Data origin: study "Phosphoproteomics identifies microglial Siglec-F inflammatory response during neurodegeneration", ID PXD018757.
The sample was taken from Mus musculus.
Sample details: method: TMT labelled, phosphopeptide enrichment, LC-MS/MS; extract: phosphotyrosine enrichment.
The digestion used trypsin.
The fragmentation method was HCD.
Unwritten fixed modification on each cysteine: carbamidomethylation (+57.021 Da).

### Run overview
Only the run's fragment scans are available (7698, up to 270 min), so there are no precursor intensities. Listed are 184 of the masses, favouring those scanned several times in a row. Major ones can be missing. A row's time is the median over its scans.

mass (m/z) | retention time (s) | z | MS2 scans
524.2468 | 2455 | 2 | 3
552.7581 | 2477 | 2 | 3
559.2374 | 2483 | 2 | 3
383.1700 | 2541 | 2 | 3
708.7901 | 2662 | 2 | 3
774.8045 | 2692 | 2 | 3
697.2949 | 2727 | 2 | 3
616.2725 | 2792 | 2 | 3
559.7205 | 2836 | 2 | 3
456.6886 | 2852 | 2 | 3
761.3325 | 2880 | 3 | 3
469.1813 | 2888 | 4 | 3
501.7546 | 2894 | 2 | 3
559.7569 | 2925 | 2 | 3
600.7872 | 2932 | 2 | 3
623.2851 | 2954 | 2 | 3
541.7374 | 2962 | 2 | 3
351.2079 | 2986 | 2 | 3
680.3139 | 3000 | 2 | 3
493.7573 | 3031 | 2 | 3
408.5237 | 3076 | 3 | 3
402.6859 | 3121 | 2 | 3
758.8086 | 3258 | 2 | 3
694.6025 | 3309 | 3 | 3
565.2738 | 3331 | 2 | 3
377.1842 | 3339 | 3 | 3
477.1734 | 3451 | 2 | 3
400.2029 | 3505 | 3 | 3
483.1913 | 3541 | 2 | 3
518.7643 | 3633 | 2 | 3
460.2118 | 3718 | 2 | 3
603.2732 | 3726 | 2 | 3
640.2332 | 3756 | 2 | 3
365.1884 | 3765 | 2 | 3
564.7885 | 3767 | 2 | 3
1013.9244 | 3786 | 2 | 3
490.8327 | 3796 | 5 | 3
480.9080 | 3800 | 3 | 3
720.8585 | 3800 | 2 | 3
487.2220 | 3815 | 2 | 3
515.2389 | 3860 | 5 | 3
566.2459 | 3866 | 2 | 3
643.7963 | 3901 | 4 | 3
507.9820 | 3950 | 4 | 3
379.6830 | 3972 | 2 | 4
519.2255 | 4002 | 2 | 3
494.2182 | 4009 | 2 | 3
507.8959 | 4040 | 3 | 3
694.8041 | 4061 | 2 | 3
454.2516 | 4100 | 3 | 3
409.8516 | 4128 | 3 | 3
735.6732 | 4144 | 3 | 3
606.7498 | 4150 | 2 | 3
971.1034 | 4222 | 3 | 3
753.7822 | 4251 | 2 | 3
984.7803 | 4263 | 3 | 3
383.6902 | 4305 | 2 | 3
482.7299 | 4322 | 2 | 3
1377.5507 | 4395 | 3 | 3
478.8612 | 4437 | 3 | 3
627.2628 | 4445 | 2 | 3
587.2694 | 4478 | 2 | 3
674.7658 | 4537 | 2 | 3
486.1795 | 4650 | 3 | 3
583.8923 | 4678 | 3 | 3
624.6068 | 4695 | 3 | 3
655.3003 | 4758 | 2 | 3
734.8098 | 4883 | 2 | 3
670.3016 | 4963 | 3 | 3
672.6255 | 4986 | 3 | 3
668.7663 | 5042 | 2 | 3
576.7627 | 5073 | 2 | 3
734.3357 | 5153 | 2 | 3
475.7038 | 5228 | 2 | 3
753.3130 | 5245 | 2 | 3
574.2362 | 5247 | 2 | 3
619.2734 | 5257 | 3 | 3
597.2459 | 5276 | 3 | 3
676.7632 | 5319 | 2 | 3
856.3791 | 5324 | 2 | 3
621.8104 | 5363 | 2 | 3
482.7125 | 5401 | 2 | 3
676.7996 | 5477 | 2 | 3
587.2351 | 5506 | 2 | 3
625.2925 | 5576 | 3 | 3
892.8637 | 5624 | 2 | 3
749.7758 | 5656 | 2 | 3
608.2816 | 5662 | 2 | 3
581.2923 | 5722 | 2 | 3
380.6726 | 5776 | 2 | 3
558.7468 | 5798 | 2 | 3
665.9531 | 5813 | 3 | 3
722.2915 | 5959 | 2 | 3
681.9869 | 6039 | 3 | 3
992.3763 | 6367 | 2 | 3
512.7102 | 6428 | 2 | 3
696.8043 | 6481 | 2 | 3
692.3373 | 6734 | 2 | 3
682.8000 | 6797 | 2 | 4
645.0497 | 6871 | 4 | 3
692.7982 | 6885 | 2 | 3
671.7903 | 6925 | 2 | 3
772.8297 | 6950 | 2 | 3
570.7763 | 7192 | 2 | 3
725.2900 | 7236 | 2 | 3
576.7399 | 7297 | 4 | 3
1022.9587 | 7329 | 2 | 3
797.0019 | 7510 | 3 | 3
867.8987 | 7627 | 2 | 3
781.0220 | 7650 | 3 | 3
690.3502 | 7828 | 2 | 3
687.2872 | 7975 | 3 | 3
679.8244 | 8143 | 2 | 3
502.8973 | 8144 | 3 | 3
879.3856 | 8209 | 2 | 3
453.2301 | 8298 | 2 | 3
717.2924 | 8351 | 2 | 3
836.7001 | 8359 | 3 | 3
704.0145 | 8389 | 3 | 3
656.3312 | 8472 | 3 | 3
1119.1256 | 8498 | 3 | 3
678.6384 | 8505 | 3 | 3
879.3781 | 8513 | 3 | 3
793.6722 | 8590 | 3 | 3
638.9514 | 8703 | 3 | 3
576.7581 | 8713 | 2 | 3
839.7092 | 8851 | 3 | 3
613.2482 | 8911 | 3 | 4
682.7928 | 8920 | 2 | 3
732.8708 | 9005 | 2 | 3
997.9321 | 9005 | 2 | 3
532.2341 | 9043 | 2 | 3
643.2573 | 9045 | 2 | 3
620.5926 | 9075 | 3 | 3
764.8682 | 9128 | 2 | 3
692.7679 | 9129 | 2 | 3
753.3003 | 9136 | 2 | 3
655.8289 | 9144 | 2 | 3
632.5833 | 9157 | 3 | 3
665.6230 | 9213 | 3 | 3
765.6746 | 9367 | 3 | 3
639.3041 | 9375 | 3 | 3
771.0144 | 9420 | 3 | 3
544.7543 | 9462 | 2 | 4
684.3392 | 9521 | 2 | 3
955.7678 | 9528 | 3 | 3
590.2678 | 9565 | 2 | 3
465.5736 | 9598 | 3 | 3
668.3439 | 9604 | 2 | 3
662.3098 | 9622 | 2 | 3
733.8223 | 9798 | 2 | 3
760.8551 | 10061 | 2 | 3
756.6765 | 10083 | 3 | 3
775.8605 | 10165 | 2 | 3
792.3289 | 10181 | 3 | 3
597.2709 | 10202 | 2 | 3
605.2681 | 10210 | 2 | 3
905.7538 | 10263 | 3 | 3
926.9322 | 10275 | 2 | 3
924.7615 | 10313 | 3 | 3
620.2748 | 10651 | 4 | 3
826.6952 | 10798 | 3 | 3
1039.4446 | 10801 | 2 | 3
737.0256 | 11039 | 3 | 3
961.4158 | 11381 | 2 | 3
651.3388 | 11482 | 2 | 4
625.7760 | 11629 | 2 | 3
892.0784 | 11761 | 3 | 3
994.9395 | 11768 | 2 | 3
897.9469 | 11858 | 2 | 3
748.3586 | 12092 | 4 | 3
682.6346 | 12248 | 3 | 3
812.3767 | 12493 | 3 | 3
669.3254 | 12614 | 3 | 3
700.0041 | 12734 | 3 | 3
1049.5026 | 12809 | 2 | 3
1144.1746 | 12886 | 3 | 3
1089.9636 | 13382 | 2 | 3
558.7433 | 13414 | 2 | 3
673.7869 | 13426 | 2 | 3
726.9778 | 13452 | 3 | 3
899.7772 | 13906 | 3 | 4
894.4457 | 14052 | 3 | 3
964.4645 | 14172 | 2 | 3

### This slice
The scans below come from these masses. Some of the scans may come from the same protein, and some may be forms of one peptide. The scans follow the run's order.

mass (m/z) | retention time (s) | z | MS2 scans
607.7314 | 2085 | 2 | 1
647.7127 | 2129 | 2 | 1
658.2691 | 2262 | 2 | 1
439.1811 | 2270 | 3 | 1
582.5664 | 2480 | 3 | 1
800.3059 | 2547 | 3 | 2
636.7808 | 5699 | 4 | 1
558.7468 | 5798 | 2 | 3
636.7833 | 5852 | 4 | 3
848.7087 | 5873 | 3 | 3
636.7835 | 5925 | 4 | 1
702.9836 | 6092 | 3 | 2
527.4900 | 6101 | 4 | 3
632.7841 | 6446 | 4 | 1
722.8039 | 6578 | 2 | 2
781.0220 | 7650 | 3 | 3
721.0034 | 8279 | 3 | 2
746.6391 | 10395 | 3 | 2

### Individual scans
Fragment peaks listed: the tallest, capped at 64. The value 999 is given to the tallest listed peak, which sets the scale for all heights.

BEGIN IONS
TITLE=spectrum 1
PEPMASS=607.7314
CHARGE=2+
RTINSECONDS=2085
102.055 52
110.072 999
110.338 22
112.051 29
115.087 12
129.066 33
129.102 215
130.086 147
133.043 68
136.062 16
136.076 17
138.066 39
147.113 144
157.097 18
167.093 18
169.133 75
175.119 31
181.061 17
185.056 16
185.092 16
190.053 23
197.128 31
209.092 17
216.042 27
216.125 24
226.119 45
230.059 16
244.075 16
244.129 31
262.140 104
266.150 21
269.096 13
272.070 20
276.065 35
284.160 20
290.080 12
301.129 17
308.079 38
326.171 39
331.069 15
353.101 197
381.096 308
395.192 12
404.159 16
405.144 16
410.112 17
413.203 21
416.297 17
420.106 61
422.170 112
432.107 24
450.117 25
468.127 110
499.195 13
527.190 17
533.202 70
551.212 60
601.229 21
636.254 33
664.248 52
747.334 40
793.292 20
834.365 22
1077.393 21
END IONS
Fragment ions: 147.113 = y1 +K, 262.140 = y2 +D, 422.170 = y3 +C, 551.212 = y4 +E, 747.334 = y6 +PV, 834.365 = y7 +S, 1077.393 = y8 +Y[Phospho], 381.096 = b2 +HY[Phospho], 468.127 = b3 +S, 664.248 = b5 +PV, 793.292 = b6 +E, 129.102 = y1-H2O, 130.086 = y1-NH3, 244.129 = y2-H2O, 404.159 = y3-H2O, 405.144 = y3-NH3, 533.202 = y4-H2O, 450.117 = b3-H2O, 353.101 = a2, 636.254 = a5, 157.097 = int. SP-CO, 169.133 = int. PV-CO, 185.092 = int. SP, 197.128 = int. PV, 266.150 = int. SPV-H2O, 272.070 = int. EC-H2O, 276.065 = int. CD, 284.160 = int. SPV, 290.080 = int. EC, 326.171 = int. PVE, 331.069 = int. Y[Phospho]S, 413.203 = int. SPVE, 527.190 = int. Y[Phospho]SPV, 601.229 = int. PVECD, 102.055 = imm. E, 110.072 = imm. H, 133.043 = imm. C(cam), 136.076 = imm. Y, 216.042 = imm. Y(ph)
First choice: HY[Phospho]SPVECDK
ID confidence: secure, 99%
Protein: Disks large homolog 2 (Dlg2, Q91XM9)

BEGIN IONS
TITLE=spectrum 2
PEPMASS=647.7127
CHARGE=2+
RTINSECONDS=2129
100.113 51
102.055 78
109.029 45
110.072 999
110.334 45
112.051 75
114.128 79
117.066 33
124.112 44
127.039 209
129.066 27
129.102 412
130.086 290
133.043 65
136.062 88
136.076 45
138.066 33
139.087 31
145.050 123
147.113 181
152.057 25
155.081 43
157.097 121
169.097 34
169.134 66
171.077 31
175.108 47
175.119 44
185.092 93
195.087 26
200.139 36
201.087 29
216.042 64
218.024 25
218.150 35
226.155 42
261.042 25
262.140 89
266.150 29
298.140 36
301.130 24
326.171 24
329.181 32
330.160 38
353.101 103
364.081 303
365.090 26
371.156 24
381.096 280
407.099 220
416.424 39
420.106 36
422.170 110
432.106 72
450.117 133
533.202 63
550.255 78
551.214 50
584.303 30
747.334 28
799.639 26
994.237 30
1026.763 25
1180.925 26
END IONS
Compared with scan 1, this peptide measures about 79.96 Da heavier. Shared peaks include that scan's b2, y1, y2, y3, y4 and y6.
Fragment ions: 147.113 = y1 +K, 262.140 = y2 +D, 422.170 = y3 +C, 551.214 = y4 +E, 747.334 = y6 +PV, 381.096 = b2 +HY[Phospho], 129.102 = y1-H2O, 130.086 = y1-NH3, 533.202 = y4-H2O, 450.117 = b3-H3PO4, 353.101 = a2, 326.171 = int. PVE, 102.055 = imm. E, 110.072 = imm. H, 133.043 = imm. C(cam), 136.076 = imm. Y, 216.042 = imm. Y(ph)
First choice: HY[Phospho]S[Phospho]PVECDK
ID confidence: secure, 99%
Protein: Disks large homolog 2 (Dlg2, Q91XM9)

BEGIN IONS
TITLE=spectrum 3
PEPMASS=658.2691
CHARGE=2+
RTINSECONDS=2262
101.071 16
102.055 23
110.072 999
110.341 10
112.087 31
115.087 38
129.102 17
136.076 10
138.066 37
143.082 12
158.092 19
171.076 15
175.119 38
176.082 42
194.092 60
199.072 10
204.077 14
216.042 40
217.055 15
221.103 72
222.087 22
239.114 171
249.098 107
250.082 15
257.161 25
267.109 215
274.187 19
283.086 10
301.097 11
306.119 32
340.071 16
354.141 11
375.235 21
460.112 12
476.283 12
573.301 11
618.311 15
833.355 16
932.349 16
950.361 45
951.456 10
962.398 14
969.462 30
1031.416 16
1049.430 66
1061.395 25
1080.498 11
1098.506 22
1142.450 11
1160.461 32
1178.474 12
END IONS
Fragment ions: 274.187 = y2 +RV, 375.235 = y3 +T, 476.283 = y4 +T, 833.355 = y6 +Y[Phospho]N, 962.398 = y7 +E, 1049.430 = y8 +S, 1178.474 = y9 +E, 267.109 = b2 +HE, 354.141 = b3 +S, 257.161 = y2-NH3, 573.301 = y5-NH3, 1031.416 = y8-H2O, 1160.461 = y9-H2O, 249.098 = b2-H2O, 239.114 = a2, 460.112 = int. SEY[Phospho], 102.055 = imm. E, 110.072 = imm. H, 112.087 = imm. R-NH3, 136.076 = imm. Y, 216.042 = imm. Y(ph)
First choice: HESEY[Phospho]NTTRV
ID confidence: secure, 98%
Protein: Neuropilin and tolloid-like protein 1 (Neto1, Q8R4I7)

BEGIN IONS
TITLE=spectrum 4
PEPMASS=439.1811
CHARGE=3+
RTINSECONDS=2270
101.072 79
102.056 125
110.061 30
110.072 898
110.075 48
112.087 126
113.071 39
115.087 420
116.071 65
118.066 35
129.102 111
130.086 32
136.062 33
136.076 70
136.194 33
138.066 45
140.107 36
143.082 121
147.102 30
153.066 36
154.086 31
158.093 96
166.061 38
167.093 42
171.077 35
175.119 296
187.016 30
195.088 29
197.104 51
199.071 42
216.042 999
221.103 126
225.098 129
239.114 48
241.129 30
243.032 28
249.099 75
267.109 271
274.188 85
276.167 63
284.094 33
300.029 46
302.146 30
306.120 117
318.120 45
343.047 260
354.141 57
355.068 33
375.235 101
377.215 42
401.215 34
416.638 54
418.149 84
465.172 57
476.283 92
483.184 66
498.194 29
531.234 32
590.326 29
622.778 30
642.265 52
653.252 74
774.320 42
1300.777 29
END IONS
The same neutral mass as scan 3, at another charge and at about the same time. Recurring here: scan 3's b2, b3, y2, y3 and y4.
Fragment ions: 274.188 = y2 +RV, 375.235 = y3 +T, 476.283 = y4 +T, 590.326 = y5 +N, 267.109 = b2 +HE, 354.141 = b3 +S, 483.184 = b4 +E, 249.099 = b2-H2O, 465.172 = b4-H2O, 239.114 = a2, 102.056 = imm. E, 110.072 = imm. H, 112.087 = imm. R-NH3, 136.076 = imm. Y, 216.042 = imm. Y(ph)
First choice: HESEY[Phospho]NTTRV
ID confidence: secure, 99%
Protein: Neuropilin and tolloid-like protein 1 (Neto1, Q8R4I7)

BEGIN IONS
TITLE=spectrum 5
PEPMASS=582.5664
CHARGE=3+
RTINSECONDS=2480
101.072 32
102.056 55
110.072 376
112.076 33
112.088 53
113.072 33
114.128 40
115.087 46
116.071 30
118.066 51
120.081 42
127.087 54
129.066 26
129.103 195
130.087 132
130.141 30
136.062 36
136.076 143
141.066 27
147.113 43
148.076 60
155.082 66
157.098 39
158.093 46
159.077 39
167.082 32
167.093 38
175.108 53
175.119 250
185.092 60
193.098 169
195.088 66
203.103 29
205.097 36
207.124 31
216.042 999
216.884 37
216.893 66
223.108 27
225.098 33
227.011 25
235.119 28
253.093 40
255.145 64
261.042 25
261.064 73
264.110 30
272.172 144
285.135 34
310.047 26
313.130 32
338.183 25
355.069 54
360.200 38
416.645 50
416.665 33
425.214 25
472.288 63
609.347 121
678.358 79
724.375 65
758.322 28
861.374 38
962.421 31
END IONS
Fragment ions: 175.119 = y1 +R, 272.172 = y2 +P, 472.288 = y4 +SL, 609.347 = y5 +H, 724.375 = y6 +D, 158.093 = y1-NH3, 255.145 = y2-NH3, 355.069 = b2-NH3, 216.042 = a1, 127.087 = int. GP-CO, 155.082 = int. GP, 207.124 = int. PH-CO, 225.098 = int. HS, 235.119 = int. PH, 253.093 = int. HD, 338.183 = int. HSL, 101.072 = imm. Q, 102.056 = imm. E, 110.072 = imm. H, 112.088 = imm. R-NH3, 136.076 = imm. Y
First choice: Y[Phospho]QDEDGPHDHSLPR
ID confidence: probable, 90%
Protein: Disks large homolog 2 (Dlg2, Q91XM9)

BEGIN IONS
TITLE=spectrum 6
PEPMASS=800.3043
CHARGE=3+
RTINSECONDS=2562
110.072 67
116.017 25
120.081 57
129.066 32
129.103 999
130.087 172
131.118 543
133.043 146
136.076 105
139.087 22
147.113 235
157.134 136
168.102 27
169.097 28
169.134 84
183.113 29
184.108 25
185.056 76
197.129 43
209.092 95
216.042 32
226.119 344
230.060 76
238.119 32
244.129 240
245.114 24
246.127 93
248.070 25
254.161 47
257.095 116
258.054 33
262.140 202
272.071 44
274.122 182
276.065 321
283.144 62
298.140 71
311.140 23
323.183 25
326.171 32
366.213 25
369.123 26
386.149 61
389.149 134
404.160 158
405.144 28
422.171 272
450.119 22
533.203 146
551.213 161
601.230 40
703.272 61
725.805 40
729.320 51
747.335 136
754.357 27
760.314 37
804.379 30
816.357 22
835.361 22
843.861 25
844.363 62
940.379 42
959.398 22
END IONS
Compared with scan 2, this peptide measures about 1104.48 Da heavier. Recurring here: that scan's y1, y2, y3, y4 and y6.
Fragment ions: 147.113 = y1 +K, 262.140 = y2 +D, 422.171 = y3 +C, 551.213 = y4 +E, 747.335 = y6 +PV, 274.122 = b2 +LC, 389.149 = b3 +D, 129.103 = y1-H2O, 130.087 = y1-NH3, 244.129 = y2-H2O, 245.114 = y2-NH3, 404.160 = y3-H2O, 405.144 = y3-NH3, 533.203 = y4-H2O, 729.320 = y6-H2O, 816.357 = y7-H3PO4, 754.357 = b7-H3PO4, 940.379 = b15-H3PO4++, 246.127 = a2, 326.171 = int. PVE, 601.230 = int. PVECD, 110.072 = imm. H, 133.043 = imm. C(cam), 136.076 = imm. Y, 216.042 = imm. Y(ph)
First choice: LCDKPAS[Phospho]PRHY[Phospho]S[Phospho]PVECDK
ID confidence: probable, 85%
Protein: Disks large homolog 2 (Dlg2, Q91XM9)

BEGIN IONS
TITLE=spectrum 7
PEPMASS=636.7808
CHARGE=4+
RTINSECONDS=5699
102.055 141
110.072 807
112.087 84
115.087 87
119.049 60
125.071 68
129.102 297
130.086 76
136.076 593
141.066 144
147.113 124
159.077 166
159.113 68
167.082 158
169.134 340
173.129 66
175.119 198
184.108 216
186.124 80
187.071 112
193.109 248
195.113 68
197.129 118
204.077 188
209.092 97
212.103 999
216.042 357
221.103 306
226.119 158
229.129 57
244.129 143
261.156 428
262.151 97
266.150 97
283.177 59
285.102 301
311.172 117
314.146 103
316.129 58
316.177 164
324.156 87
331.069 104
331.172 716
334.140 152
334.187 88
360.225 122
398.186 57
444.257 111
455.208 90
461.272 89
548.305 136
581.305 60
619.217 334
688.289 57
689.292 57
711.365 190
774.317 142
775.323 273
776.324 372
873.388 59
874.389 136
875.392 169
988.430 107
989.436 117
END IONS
Fragment ions: 147.113 = y1 +K, 261.156 = y2 +N, 360.225 = y3 +V, 461.272 = y4 +T, 548.305 = y5 +S, 711.365 = y6 +Y, 285.102 = b2 +HM[Oxidation], 398.186 = b3 +L, 455.208 = b4 +G, 129.102 = y1-H2O, 130.086 = y1-NH3, 244.129 = y2-NH3, 221.103 = b2-CH4SO, 334.187 = b3-CH4SO, 324.156 = int. PPE, 102.055 = imm. E, 110.072 = imm. H, 112.087 = imm. R-NH3, 136.076 = imm. Y, 216.042 = imm. Y(ph)
First choice: HM[Oxidation]LGEDDY[Phospho]TRPPEPVYSTVNK
ID confidence: favoured, 80%
Protein: Disks large homolog 2 (Dlg2, Q91XM9), if the peptide is right

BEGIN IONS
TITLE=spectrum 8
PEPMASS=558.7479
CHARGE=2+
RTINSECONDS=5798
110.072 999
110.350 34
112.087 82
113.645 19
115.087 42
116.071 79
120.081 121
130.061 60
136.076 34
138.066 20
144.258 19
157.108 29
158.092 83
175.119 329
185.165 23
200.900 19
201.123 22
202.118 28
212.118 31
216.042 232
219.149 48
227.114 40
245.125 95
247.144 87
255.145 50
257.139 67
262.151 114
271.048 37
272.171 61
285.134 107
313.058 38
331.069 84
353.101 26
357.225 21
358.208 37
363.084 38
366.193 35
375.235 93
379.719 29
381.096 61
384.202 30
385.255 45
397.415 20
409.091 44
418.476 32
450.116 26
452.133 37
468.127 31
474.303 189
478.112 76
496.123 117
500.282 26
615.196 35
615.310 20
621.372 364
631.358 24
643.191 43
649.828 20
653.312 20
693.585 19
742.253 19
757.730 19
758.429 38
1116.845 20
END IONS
Fragment ions: 175.119 = y1 +R, 262.151 = y2 +S, 375.235 = y3 +I, 474.303 = y4 +V, 621.372 = y5 +F, 758.429 = y6 +H, 379.719 = y6++, 496.123 = b3 +DY[Phospho]H, 643.191 = b4 +F, 742.253 = b5 +V, 157.108 = y1-H2O, 158.092 = y1-NH3, 245.125 = y2-NH3, 357.225 = y3-H2O, 358.208 = y3-NH3, 478.112 = b3-H2O, 331.069 = a2, 468.127 = a3, 615.196 = a4, 201.123 = int. IS, 219.149 = int. FV-CO, 247.144 = int. FV, 257.139 = int. HF-CO, 285.134 = int. HF, 353.101 = int. Y[Phospho]H-CO, 381.096 = int. Y[Phospho]H, 384.202 = int. HFV, 110.072 = imm. H, 112.087 = imm. R-NH3, 120.081 = imm. F, 136.076 = imm. Y, 216.042 = imm. Y(ph)
First choice: DY[Phospho]HFVISR
ID confidence: secure, 99%
Protein: Disks large homolog 2 (Dlg2, Q91XM9)

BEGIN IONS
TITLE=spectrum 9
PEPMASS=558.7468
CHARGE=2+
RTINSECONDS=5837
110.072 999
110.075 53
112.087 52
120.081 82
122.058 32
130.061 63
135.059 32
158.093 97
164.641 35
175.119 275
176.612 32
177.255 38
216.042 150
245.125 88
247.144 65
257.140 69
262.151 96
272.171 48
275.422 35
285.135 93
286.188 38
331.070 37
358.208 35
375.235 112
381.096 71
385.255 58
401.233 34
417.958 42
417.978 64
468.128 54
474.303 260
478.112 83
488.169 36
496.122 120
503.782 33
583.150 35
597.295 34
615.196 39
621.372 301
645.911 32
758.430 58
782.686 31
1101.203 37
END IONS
The same precursor as scan 8. Recurring here: that scan's b3, y1, y2, y3, y4, y5 and y6.
Fragment ions: 175.119 = y1 +R, 262.151 = y2 +S, 375.235 = y3 +I, 474.303 = y4 +V, 621.372 = y5 +F, 758.430 = y6 +H, 496.122 = b3 +DY[Phospho]H, 158.093 = y1-NH3, 245.125 = y2-NH3, 358.208 = y3-NH3, 478.112 = b3-H2O, 331.070 = a2, 468.128 = a3, 247.144 = int. FV, 257.140 = int. HF-CO, 285.135 = int. HF, 381.096 = int. Y[Phospho]H, 110.072 = imm. H, 112.087 = imm. R-NH3, 120.081 = imm. F, 216.042 = imm. Y(ph)
First choice: DY[Phospho]HFVISR
ID confidence: secure, 99%
Protein: Disks large homolog 2 (Dlg2, Q91XM9)

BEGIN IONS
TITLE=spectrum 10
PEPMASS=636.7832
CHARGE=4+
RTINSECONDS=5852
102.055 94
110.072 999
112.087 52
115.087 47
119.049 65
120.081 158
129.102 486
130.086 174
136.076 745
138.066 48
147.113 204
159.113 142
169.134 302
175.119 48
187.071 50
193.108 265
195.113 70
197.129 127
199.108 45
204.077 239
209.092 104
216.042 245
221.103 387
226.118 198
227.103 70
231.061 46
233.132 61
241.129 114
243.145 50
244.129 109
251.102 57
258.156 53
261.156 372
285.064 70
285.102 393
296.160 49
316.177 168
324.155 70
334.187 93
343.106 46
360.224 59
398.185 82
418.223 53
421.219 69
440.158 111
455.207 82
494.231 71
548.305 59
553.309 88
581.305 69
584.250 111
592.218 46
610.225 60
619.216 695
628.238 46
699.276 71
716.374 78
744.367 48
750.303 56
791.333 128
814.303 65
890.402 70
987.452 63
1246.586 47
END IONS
Fragment ions: 147.113 = y1 +K, 261.156 = y2 +N, 360.224 = y3 +V, 548.305 = y5 +ST, 791.333 = y6 +Y[Phospho], 890.402 = y7 +V, 987.452 = y8 +P, 494.231 = y8++, 285.102 = b2 +HM[Oxidation], 398.185 = b3 +L, 455.207 = b4 +G, 584.250 = b5 +E, 699.276 = b6 +D, 814.303 = b7 +D, 129.102 = y1-H2O, 130.086 = y1-NH3, 243.145 = y2-H2O, 244.129 = y2-NH3, 221.103 = b2-CH4SO, 334.187 = b3-CH4SO, 750.303 = b7-CH4SO, 169.134 = int. PV-CO, 187.071 = int. GE, 195.113 = int. PP, 197.129 = int. PV, 199.108 = int. PE-CO, 209.092 = int. PE-H2O, 227.103 = int. PE, 231.061 = int. DD, 258.156 = int. TR, 324.155 = int. PPE, 343.106 = int. VY[Phospho], 421.219 = int. YTR, 440.158 = int. PVY[Phospho], 628.238 = int. PVY[Phospho]ST, 102.055 = imm. E, 110.072 = imm. H, 112.087 = imm. R-NH3, 136.076 = imm. Y, 216.042 = imm. Y(ph)
First choice: HM[Oxidation]LGEDDYTRPPEPVY[Phospho]STVNK
ID confidence: secure, 99%
Protein: Disks large homolog 2 (Dlg2, Q91XM9)

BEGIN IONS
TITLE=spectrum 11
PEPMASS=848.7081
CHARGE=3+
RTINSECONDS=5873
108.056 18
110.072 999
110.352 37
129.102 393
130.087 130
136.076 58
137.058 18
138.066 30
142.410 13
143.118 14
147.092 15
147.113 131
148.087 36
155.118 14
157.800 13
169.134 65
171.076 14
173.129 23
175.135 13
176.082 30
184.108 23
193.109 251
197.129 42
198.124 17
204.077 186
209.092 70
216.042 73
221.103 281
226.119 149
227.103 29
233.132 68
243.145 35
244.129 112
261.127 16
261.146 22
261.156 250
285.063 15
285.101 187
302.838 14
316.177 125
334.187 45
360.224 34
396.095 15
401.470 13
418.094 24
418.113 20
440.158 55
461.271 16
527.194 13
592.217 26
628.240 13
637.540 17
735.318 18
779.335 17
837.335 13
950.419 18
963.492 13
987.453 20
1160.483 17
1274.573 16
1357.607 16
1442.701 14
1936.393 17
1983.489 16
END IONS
Same neutral mass as scan 10, in a different charge state and at about the same time. The peaks in common include that scan's b2, y1, y2, y3 and y8.
Fragment ions: 147.113 = y1 +K, 261.156 = y2 +N, 360.224 = y3 +V, 461.271 = y4 +T, 987.453 = y8, 285.101 = b2 +HM[Oxidation], 779.335 = b13++, 129.102 = y1-H2O, 130.087 = y1-NH3, 243.145 = y2-H2O, 244.129 = y2-NH3, 221.103 = b2-CH4SO, 334.187 = b3-CH4SO, 169.134 = int. PV-CO, 197.129 = int. PV, 209.092 = int. PE-H2O, 227.103 = int. PE, 233.132 = int. M[Oxidation]L-CO, 261.127 = int. M[Oxidation]L, 440.158 = int. PVY[Phospho], 527.194 = int. PVY[Phospho]S, 628.240 = int. PVY[Phospho]ST, 110.072 = imm. H, 136.076 = imm. Y, 216.042 = imm. Y(ph)
First choice: HM[Oxidation]LGEDDYTRPPEPVY[Phospho]STVNK
ID confidence: favoured, 65%
Next best: HM[Oxidation]LGEDDYTRPPEPVYS[Phospho]TVNK (outside chance, 20%)
Protein: Disks large homolog 2 (Dlg2, Q91XM9)

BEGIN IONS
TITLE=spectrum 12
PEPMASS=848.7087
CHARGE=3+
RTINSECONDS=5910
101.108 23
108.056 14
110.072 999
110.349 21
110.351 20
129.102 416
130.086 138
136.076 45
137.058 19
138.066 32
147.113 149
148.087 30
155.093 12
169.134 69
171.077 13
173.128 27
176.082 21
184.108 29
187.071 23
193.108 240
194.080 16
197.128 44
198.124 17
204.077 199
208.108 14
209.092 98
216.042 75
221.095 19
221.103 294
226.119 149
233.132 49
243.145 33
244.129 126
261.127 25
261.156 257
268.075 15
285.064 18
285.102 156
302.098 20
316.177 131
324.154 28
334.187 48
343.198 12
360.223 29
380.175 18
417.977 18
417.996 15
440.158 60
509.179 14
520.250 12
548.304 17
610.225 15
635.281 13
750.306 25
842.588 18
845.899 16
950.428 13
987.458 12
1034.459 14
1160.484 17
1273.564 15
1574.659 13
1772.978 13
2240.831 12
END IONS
Same neutral mass as scan 10, in a different charge state. The peaks in common include that scan's b2, y1, y2, y3, y5 and y8.
Fragment ions: 147.113 = y1 +K, 261.156 = y2 +N, 360.223 = y3 +V, 548.304 = y5 +ST, 987.458 = y8 +PVY[Phospho], 285.102 = b2 +HM[Oxidation], 129.102 = y1-H2O, 130.086 = y1-NH3, 243.145 = y2-H2O, 244.129 = y2-NH3, 343.198 = y3-NH3, 221.103 = b2-CH4SO, 334.187 = b3-CH4SO, 380.175 = b3-H2O, 520.250 = b5-CH4SO, 635.281 = b6-CH4SO, 750.306 = b7-CH4SO, 169.134 = int. PV-CO, 187.071 = int. GE, 197.128 = int. PV, 233.132 = int. M[Oxidation]L-CO, 261.127 = int. M[Oxidation]L, 302.098 = int. GED, 324.154 = int. PPE, 440.158 = int. PVY[Phospho], 101.108 = imm. K, 110.072 = imm. H, 136.076 = imm. Y, 216.042 = imm. Y(ph)
First choice: HM[Oxidation]LGEDDYTRPPEPVY[Phospho]STVNK
ID confidence: probable, 85%
Next best: HM[Oxidation]LGEDDY[Phospho]TRPPEPVYSTVNK (outside chance, 5%)
Protein: Disks large homolog 2 (Dlg2, Q91XM9)

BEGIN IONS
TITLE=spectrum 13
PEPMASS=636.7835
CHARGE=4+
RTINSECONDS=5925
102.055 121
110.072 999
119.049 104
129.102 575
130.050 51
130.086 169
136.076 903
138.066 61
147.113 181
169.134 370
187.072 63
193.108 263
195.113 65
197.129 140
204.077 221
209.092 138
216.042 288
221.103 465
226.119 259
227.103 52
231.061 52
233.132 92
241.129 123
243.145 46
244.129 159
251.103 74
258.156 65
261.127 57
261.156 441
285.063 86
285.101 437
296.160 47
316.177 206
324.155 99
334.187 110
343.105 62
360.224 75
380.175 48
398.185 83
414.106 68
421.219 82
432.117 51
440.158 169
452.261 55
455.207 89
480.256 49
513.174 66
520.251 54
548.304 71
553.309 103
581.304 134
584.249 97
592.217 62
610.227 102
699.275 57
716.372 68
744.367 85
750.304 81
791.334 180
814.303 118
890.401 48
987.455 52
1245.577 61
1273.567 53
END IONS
The same neutral mass as scan 12, at another charge and at about the same time. The peaks in common include that scan's b2, y1, y2, y3, y5 and y8.
Fragment ions: 147.113 = y1 +K, 261.156 = y2 +N, 360.224 = y3 +V, 548.304 = y5 +ST, 791.334 = y6 +Y[Phospho], 890.401 = y7 +V, 987.455 = y8 +P, 285.101 = b2 +HM[Oxidation], 398.185 = b3 +L, 455.207 = b4 +G, 584.249 = b5 +E, 699.275 = b6 +D, 814.303 = b7 +D, 129.102 = y1-H2O, 130.086 = y1-NH3, 243.145 = y2-H2O, 244.129 = y2-NH3, 221.103 = b2-CH4SO, 334.187 = b3-CH4SO, 380.175 = b3-H2O, 520.251 = b5-CH4SO, 750.304 = b7-CH4SO, 169.134 = int. PV-CO, 187.072 = int. GE, 195.113 = int. PP, 197.129 = int. PV, 209.092 = int. PE-H2O, 227.103 = int. PE, 231.061 = int. DD, 233.132 = int. M[Oxidation]L-CO, 258.156 = int. TR, 261.127 = int. M[Oxidation]L, 324.155 = int. PPE, 343.105 = int. VY[Phospho], 414.106 = int. Y[Phospho]ST-H2O, 421.219 = int. YTR, 432.117 = int. Y[Phospho]ST, 440.158 = int. PVY[Phospho], 452.261 = int. TRPP, 480.256 = int. RPPE, 102.055 = imm. E, 110.072 = imm. H, 136.076 = imm. Y, 216.042 = imm. Y(ph)
First choice: HM[Oxidation]LGEDDYTRPPEPVY[Phospho]STVNK
ID confidence: secure, 99%
Protein: Disks large homolog 2 (Dlg2, Q91XM9)

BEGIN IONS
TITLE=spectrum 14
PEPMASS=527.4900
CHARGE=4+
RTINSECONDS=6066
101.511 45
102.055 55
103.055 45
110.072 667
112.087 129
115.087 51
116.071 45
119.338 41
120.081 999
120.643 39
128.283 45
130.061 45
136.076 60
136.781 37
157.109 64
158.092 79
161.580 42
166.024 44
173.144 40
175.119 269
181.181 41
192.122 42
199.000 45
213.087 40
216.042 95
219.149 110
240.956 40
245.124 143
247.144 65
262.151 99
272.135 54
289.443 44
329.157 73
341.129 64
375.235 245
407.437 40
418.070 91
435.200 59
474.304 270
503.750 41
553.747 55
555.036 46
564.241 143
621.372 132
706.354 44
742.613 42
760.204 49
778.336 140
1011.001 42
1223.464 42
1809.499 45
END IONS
Relative to scan 8, this peptide measures about 990.45 Da heavier. The peaks in common include scan 8's y1, y2, y3, y4 and y5.
Fragment ions: 175.119 = y1 +R, 262.151 = y2 +S, 375.235 = y3 +I, 474.304 = y4 +V, 621.372 = y5 +F, 272.135 = b2 +RD, 435.200 = b3 +Y, 564.241 = b4 +E, 778.336 = b6 +VD, 553.747 = b9++ +GRD, 157.109 = y1-H2O, 158.092 = y1-NH3, 245.124 = y2-NH3, 219.149 = int. FV-CO, 247.144 = int. FV, 329.157 = int. DGR, 102.055 = imm. E, 110.072 = imm. H, 112.087 = imm. R-NH3, 120.081 = imm. F, 136.076 = imm. Y, 216.042 = imm. Y(ph)
First choice: RDYEVDGRDY[Phospho]HFVISR
ID confidence: secure, 99%
Protein: Disks large homolog 2 (Dlg2, Q91XM9)

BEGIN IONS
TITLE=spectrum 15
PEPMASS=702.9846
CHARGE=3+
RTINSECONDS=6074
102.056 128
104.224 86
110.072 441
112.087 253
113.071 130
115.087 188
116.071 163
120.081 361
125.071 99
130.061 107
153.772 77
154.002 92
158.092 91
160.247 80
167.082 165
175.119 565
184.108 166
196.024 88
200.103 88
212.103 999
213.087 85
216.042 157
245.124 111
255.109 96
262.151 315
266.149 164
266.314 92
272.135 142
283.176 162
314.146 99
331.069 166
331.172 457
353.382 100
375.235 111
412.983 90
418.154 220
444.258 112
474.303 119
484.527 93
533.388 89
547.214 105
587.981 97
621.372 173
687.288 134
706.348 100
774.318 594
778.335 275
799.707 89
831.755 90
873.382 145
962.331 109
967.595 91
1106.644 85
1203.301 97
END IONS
The same neutral mass as scan 14, at another charge and at about the same time. Shared peaks include scan 14's b2, b6, y1, y2, y3, y4 and y5.
Fragment ions: 175.119 = y1 +R, 262.151 = y2 +S, 375.235 = y3 +I, 474.303 = y4 +V, 621.372 = y5 +F, 272.135 = b2 +RD, 778.335 = b6, 158.092 = y1-NH3, 245.124 = y2-NH3, 255.109 = b2-NH3, 547.214 = b4-NH3, 102.056 = imm. E, 110.072 = imm. H, 112.087 = imm. R-NH3, 120.081 = imm. F, 216.042 = imm. Y(ph)
First choice: RDYEVDGRDY[Phospho]HFVISR
ID confidence: probable, 90%
Protein: Disks large homolog 2 (Dlg2, Q91XM9)

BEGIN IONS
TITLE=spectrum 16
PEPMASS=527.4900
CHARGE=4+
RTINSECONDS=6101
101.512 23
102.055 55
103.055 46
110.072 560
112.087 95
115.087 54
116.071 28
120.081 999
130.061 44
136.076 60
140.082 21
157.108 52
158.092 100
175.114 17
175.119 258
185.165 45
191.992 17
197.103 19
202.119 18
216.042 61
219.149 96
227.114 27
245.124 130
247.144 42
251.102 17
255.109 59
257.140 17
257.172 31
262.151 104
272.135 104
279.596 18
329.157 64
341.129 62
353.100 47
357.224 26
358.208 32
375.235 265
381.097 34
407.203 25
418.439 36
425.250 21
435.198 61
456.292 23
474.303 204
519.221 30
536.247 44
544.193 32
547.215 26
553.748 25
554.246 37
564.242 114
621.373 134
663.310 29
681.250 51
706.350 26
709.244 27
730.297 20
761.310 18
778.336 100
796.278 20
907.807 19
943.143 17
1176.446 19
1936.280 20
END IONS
Same precursor as scan 14. Shared peaks include scan 14's b4, b6, b9++, y1, y2, y3, y4 and y5.
Fragment ions: 175.119 = y1 +R, 262.151 = y2 +S, 375.235 = y3 +I, 474.303 = y4 +V, 621.373 = y5 +F, 272.135 = b2 +RD, 435.198 = b3 +Y, 564.242 = b4 +E, 663.310 = b5 +V, 778.336 = b6 +D, 553.748 = b9++ +GRD, 157.108 = y1-H2O, 158.092 = y1-NH3, 245.124 = y2-NH3, 357.224 = y3-H2O, 358.208 = y3-NH3, 456.292 = y4-H2O, 255.109 = b2-NH3, 547.215 = b4-NH3, 761.310 = b6-NH3, 407.203 = a3, 536.247 = a4, 219.149 = int. FV-CO, 247.144 = int. FV, 329.157 = int. DGR, 353.100 = int. Y[Phospho]H-CO, 381.097 = int. Y[Phospho]H, 102.055 = imm. E, 110.072 = imm. H, 112.087 = imm. R-NH3, 120.081 = imm. F, 136.076 = imm. Y, 216.042 = imm. Y(ph)
First choice: RDYEVDGRDY[Phospho]HFVISR
ID confidence: secure, 99%
Protein: Disks large homolog 2 (Dlg2, Q91XM9)

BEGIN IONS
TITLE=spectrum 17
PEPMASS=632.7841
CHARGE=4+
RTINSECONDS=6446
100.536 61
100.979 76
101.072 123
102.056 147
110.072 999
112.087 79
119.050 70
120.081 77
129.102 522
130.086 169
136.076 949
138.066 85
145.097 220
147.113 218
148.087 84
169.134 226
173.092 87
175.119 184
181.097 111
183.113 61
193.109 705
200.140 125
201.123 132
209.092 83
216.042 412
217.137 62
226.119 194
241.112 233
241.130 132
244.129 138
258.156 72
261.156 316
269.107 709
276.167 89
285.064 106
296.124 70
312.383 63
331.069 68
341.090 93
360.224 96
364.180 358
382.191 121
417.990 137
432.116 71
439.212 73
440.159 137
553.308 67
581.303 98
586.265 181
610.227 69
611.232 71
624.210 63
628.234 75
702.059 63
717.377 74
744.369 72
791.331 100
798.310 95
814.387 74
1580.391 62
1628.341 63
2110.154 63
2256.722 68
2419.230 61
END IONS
Compared with scan 10, this peptide measures about 16.00 Da lighter. Recurring here: that scan's y1, y2, y3 and y6. Moved by the same mass: that scan's b2 to 269.107, b3 to 382.191, b4 to 439.212, b7 to 798.310.
Fragment ions: 147.113 = y1 +K, 261.156 = y2 +N, 360.224 = y3 +V, 791.331 = y6 +Y[Phospho]ST, 269.107 = b2 +HM, 382.191 = b3 +L, 439.212 = b4 +G, 798.310 = b7 +EDD, 129.102 = y1-H2O, 130.086 = y1-NH3, 244.129 = y2-NH3, 364.180 = b3-H2O, 241.112 = a2, 183.113 = int. TV-H2O, 201.123 = int. TV, 258.156 = int. TR, 331.069 = int. Y[Phospho]S, 432.116 = int. Y[Phospho]ST, 440.159 = int. PVY[Phospho], 628.234 = int. PVY[Phospho]ST, 102.056 = imm. E, 110.072 = imm. H, 112.087 = imm. R-NH3, 136.076 = imm. Y, 216.042 = imm. Y(ph)
First choice: HMLGEDDYTRPPEPVY[Phospho]STVNK
ID confidence: probable, 85%
Protein: Disks large homolog 2 (Dlg2, Q91XM9)

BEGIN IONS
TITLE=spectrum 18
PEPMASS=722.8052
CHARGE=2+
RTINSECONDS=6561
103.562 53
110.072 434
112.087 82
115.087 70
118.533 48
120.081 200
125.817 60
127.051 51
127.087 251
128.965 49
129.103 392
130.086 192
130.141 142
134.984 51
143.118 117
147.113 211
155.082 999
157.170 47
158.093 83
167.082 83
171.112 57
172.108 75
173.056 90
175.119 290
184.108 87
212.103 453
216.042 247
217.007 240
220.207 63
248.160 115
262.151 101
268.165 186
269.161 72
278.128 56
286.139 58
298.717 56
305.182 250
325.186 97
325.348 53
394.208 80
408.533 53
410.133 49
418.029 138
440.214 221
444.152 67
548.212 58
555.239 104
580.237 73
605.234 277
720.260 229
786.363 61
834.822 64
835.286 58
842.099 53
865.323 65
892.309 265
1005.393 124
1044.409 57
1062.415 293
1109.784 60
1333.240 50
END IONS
Fragment ions: 147.113 = y1 +K, 248.160 = y2 +T, 305.182 = y3 +G, 548.212 = y4 +Y[Phospho], 605.234 = y5 +G, 720.260 = y6 +D, 835.286 = y7 +D, 892.309 = y8 +G, 1005.393 = y9 +L, 1062.415 = y10 +G, 580.237 = y11++ +P, 173.056 = b2 +GD, 286.139 = b3 +I, 440.214 = b5 +PG, 129.103 = y1-H2O, 130.086 = y1-NH3, 1044.409 = y10-H2O, 268.165 = int. IPG, 325.186 = int. PGLG, 555.239 = int. PGLGDD, 216.042 = imm. Y(ph)
First choice: GDIPGLGDDGY[Phospho]GTK
ID confidence: secure, 99%
Protein: Disks large homolog 2 (Dlg2, Q91XM9)

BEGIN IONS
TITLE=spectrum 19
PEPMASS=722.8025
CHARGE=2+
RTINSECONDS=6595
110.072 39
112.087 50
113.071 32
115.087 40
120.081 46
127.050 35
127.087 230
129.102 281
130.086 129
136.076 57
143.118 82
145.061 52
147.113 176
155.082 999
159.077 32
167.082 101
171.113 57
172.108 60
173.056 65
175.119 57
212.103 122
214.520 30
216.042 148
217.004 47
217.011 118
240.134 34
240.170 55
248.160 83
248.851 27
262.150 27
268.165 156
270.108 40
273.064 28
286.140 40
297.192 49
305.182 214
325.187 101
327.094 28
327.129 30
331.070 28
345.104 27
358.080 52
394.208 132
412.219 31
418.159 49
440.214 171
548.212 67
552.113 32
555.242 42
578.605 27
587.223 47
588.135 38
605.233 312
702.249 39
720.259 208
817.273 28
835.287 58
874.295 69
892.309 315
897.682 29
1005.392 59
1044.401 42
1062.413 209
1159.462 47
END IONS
Same precursor as scan 18. Shared peaks include scan 18's y3, y4, y5, y6, y7, y8, y9 and y10.
Fragment ions: 147.113 = y1 +K, 248.160 = y2 +T, 305.182 = y3 +G, 548.212 = y4 +Y[Phospho], 605.233 = y5 +G, 720.259 = y6 +D, 835.287 = y7 +D, 892.309 = y8 +G, 1005.392 = y9 +L, 1062.413 = y10 +G, 1159.462 = y11 +P, 173.056 = b2 +GD, 286.140 = b3 +I, 440.214 = b5 +PG, 129.102 = y1-H2O, 130.086 = y1-NH3, 587.223 = y5-H2O, 702.249 = y6-H2O, 817.273 = y7-H2O, 874.295 = y8-H2O, 1044.401 = y10-H2O, 145.061 = a2, 412.219 = a5, 127.087 = int. PG-CO, 143.118 = int. GL-CO, 155.082 = int. PG, 159.077 = int. GT, 171.113 = int. GL, 268.165 = int. IPG, 325.187 = int. PGLG, 345.104 = int. GDDG, 358.080 = int. GY[Phospho]G, 555.242 = int. PGLGDD, 136.076 = imm. Y, 216.042 = imm. Y(ph)
First choice: GDIPGLGDDGY[Phospho]GTK
ID confidence: secure, 99%
Protein: Disks large homolog 2 (Dlg2, Q91XM9)

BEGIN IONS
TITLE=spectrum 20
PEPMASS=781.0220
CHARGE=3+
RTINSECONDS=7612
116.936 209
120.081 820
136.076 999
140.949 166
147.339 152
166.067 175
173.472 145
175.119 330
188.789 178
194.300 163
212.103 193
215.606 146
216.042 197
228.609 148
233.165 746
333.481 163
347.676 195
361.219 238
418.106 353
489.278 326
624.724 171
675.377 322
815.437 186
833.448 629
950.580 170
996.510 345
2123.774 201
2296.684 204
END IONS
Fragment ions: 175.119 = y1 +R, 361.219 = y3 +SV, 489.278 = y4 +Q, 675.377 = y6 +SV, 833.448 = y8 +GT, 996.510 = y9 +Y, 815.437 = y8-H2O, 233.165 = a2, 120.081 = imm. F, 136.076 = imm. Y, 216.042 = imm. Y(ph)
First choice: FIEAGQY[Phospho]NDNLYGTSVQSVR
ID confidence: probable, 90%
Protein: Disks large homolog 2 (Dlg2, Q91XM9)

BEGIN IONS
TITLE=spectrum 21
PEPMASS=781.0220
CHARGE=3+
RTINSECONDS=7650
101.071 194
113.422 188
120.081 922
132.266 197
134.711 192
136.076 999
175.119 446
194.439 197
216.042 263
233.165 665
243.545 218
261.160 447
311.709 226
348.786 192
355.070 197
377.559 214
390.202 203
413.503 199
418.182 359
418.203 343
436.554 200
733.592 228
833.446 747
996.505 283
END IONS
The same precursor as scan 20. The peaks in common include scan 20's y1, y8 and y9.
Fragment ions: 175.119 = y1 +R, 833.446 = y8, 996.505 = y9 +Y, 261.160 = b2 +FI, 390.202 = b3 +E, 233.165 = a2, 101.071 = imm. Q, 120.081 = imm. F, 136.076 = imm. Y, 216.042 = imm. Y(ph)
First choice: FIEAGQY[Phospho]NDNLYGTSVQSVR
ID confidence: probable, 85%
Protein: Disks large homolog 2 (Dlg2, Q91XM9)

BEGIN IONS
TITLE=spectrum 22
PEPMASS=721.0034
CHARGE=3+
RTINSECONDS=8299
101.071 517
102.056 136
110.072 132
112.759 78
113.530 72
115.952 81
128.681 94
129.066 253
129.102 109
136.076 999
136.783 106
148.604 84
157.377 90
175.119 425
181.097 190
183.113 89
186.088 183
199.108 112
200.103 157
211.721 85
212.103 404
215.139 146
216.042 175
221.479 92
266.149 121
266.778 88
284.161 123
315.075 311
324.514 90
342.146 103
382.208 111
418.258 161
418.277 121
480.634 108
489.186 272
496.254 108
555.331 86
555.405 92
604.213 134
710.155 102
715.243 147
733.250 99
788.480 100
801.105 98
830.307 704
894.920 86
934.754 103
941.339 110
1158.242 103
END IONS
Fragment ions: 175.119 = y1 +R, 489.186 = y3 +Y[Phospho]A, 604.213 = y4 +D, 733.250 = y5 +E, 830.307 = y6 +P, 129.066 = b2 +GA, 186.088 = b3 +G, 715.243 = y5-H2O, 941.339 = y7-NH3, 496.254 = b6-H2O, 101.071 = a2, 200.103 = int. AQ, 215.139 = int. TI, 315.075 = int. Y[Phospho]A, 102.056 = imm. E, 136.076 = imm. Y, 216.042 = imm. Y(ph)
First choice: GAGQTVTIIAQYQPEDY[Phospho]AR
ID confidence: probable, 90%
Protein: Disks large homolog 2 (Dlg2, Q91XM9)

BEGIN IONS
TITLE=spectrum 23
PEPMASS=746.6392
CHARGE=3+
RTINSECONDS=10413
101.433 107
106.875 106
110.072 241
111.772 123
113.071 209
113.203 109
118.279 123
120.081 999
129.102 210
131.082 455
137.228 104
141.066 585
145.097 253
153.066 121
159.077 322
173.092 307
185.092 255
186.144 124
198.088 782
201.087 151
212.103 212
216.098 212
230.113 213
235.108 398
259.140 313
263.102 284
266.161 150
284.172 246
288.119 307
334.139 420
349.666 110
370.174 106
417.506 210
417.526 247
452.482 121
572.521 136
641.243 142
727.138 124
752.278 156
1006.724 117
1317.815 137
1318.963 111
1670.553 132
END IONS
Fragment ions: 284.172 = y2 +HK, 641.243 = y4 +NY[Phospho], 159.077 = b2 +GT, 216.098 = b3 +G, 129.102 = y1-H2O, 266.161 = y2-H2O, 752.278 = y5-H2O, 141.066 = b2-H2O, 198.088 = b3-H2O, 370.174 = b5-H2O, 131.082 = a2, 145.097 = int. AT-CO, 173.092 = int. AT, 201.087 = int. AE, 212.103 = int. TGA-H2O, 230.113 = int. TGA, 235.108 = int. DF-CO, 263.102 = int. DF, 288.119 = int. TAD, 334.139 = int. ADF, 110.072 = imm. H, 120.081 = imm. F
First choice: GTGATADFADVAEDFENY[Phospho]HK
ID confidence: uncertain, 60%
Protein: Neuropilin and tolloid-like protein 1 (Neto1, Q8R4I7), if the peptide is right

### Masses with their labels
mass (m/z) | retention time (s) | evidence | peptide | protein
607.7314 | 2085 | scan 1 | HY[Phospho]SPVECDK | Dlg2
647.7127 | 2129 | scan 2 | HY[Phospho]S[Phospho]PVECDK | Dlg2
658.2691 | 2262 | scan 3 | HESEY[Phospho]NTTRV | Neto1
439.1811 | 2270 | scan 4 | HESEY[Phospho]NTTRV | Neto1
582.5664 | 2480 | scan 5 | Y[Phospho]QDEDGPHDHSLPR | Dlg2
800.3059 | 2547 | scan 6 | LCDKPAS[Phospho]PRHY[Phospho]S[Phospho]PVECDK | Dlg2
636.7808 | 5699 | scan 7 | HM[Oxidation]LGEDDY[Phospho]TRPPEPVYSTVNK (uncertain) | Dlg2, if the peptide is right
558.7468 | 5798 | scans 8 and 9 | DY[Phospho]HFVISR | Dlg2
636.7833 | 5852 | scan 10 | HM[Oxidation]LGEDDYTRPPEPVY[Phospho]STVNK | Dlg2
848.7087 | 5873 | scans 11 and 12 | HM[Oxidation]LGEDDYTRPPEPVY[Phospho]STVNK (site uncertain) | Dlg2
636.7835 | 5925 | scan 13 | HM[Oxidation]LGEDDYTRPPEPVY[Phospho]STVNK | Dlg2
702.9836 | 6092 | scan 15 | RDYEVDGRDY[Phospho]HFVISR | Dlg2
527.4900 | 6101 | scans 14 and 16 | RDYEVDGRDY[Phospho]HFVISR | Dlg2
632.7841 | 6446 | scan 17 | HMLGEDDYTRPPEPVY[Phospho]STVNK | Dlg2
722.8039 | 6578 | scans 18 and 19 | GDIPGLGDDGY[Phospho]GTK | Dlg2
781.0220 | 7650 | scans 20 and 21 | FIEAGQY[Phospho]NDNLYGTSVQSVR | Dlg2
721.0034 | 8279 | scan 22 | GAGQTVTIIAQYQPEDY[Phospho]AR | Dlg2
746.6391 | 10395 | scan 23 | GTGATADFADVAEDFENY[Phospho]HK (uncertain) | Neto1, if the peptide is right

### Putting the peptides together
- Scans 1, 2, 5, 6, 8, 9, 10, 11, 12, 13, 14, 15, 16, 17, 18, 19, 20, 21 and 22: 9 peptides of Disks large homolog 2 (Dlg2, Q91XM9). These scans cover residues 18-31, 333-371, 489-507, 626-639, 699-714 and 726-745 of its 852 residues. Scan 7 may belong here too.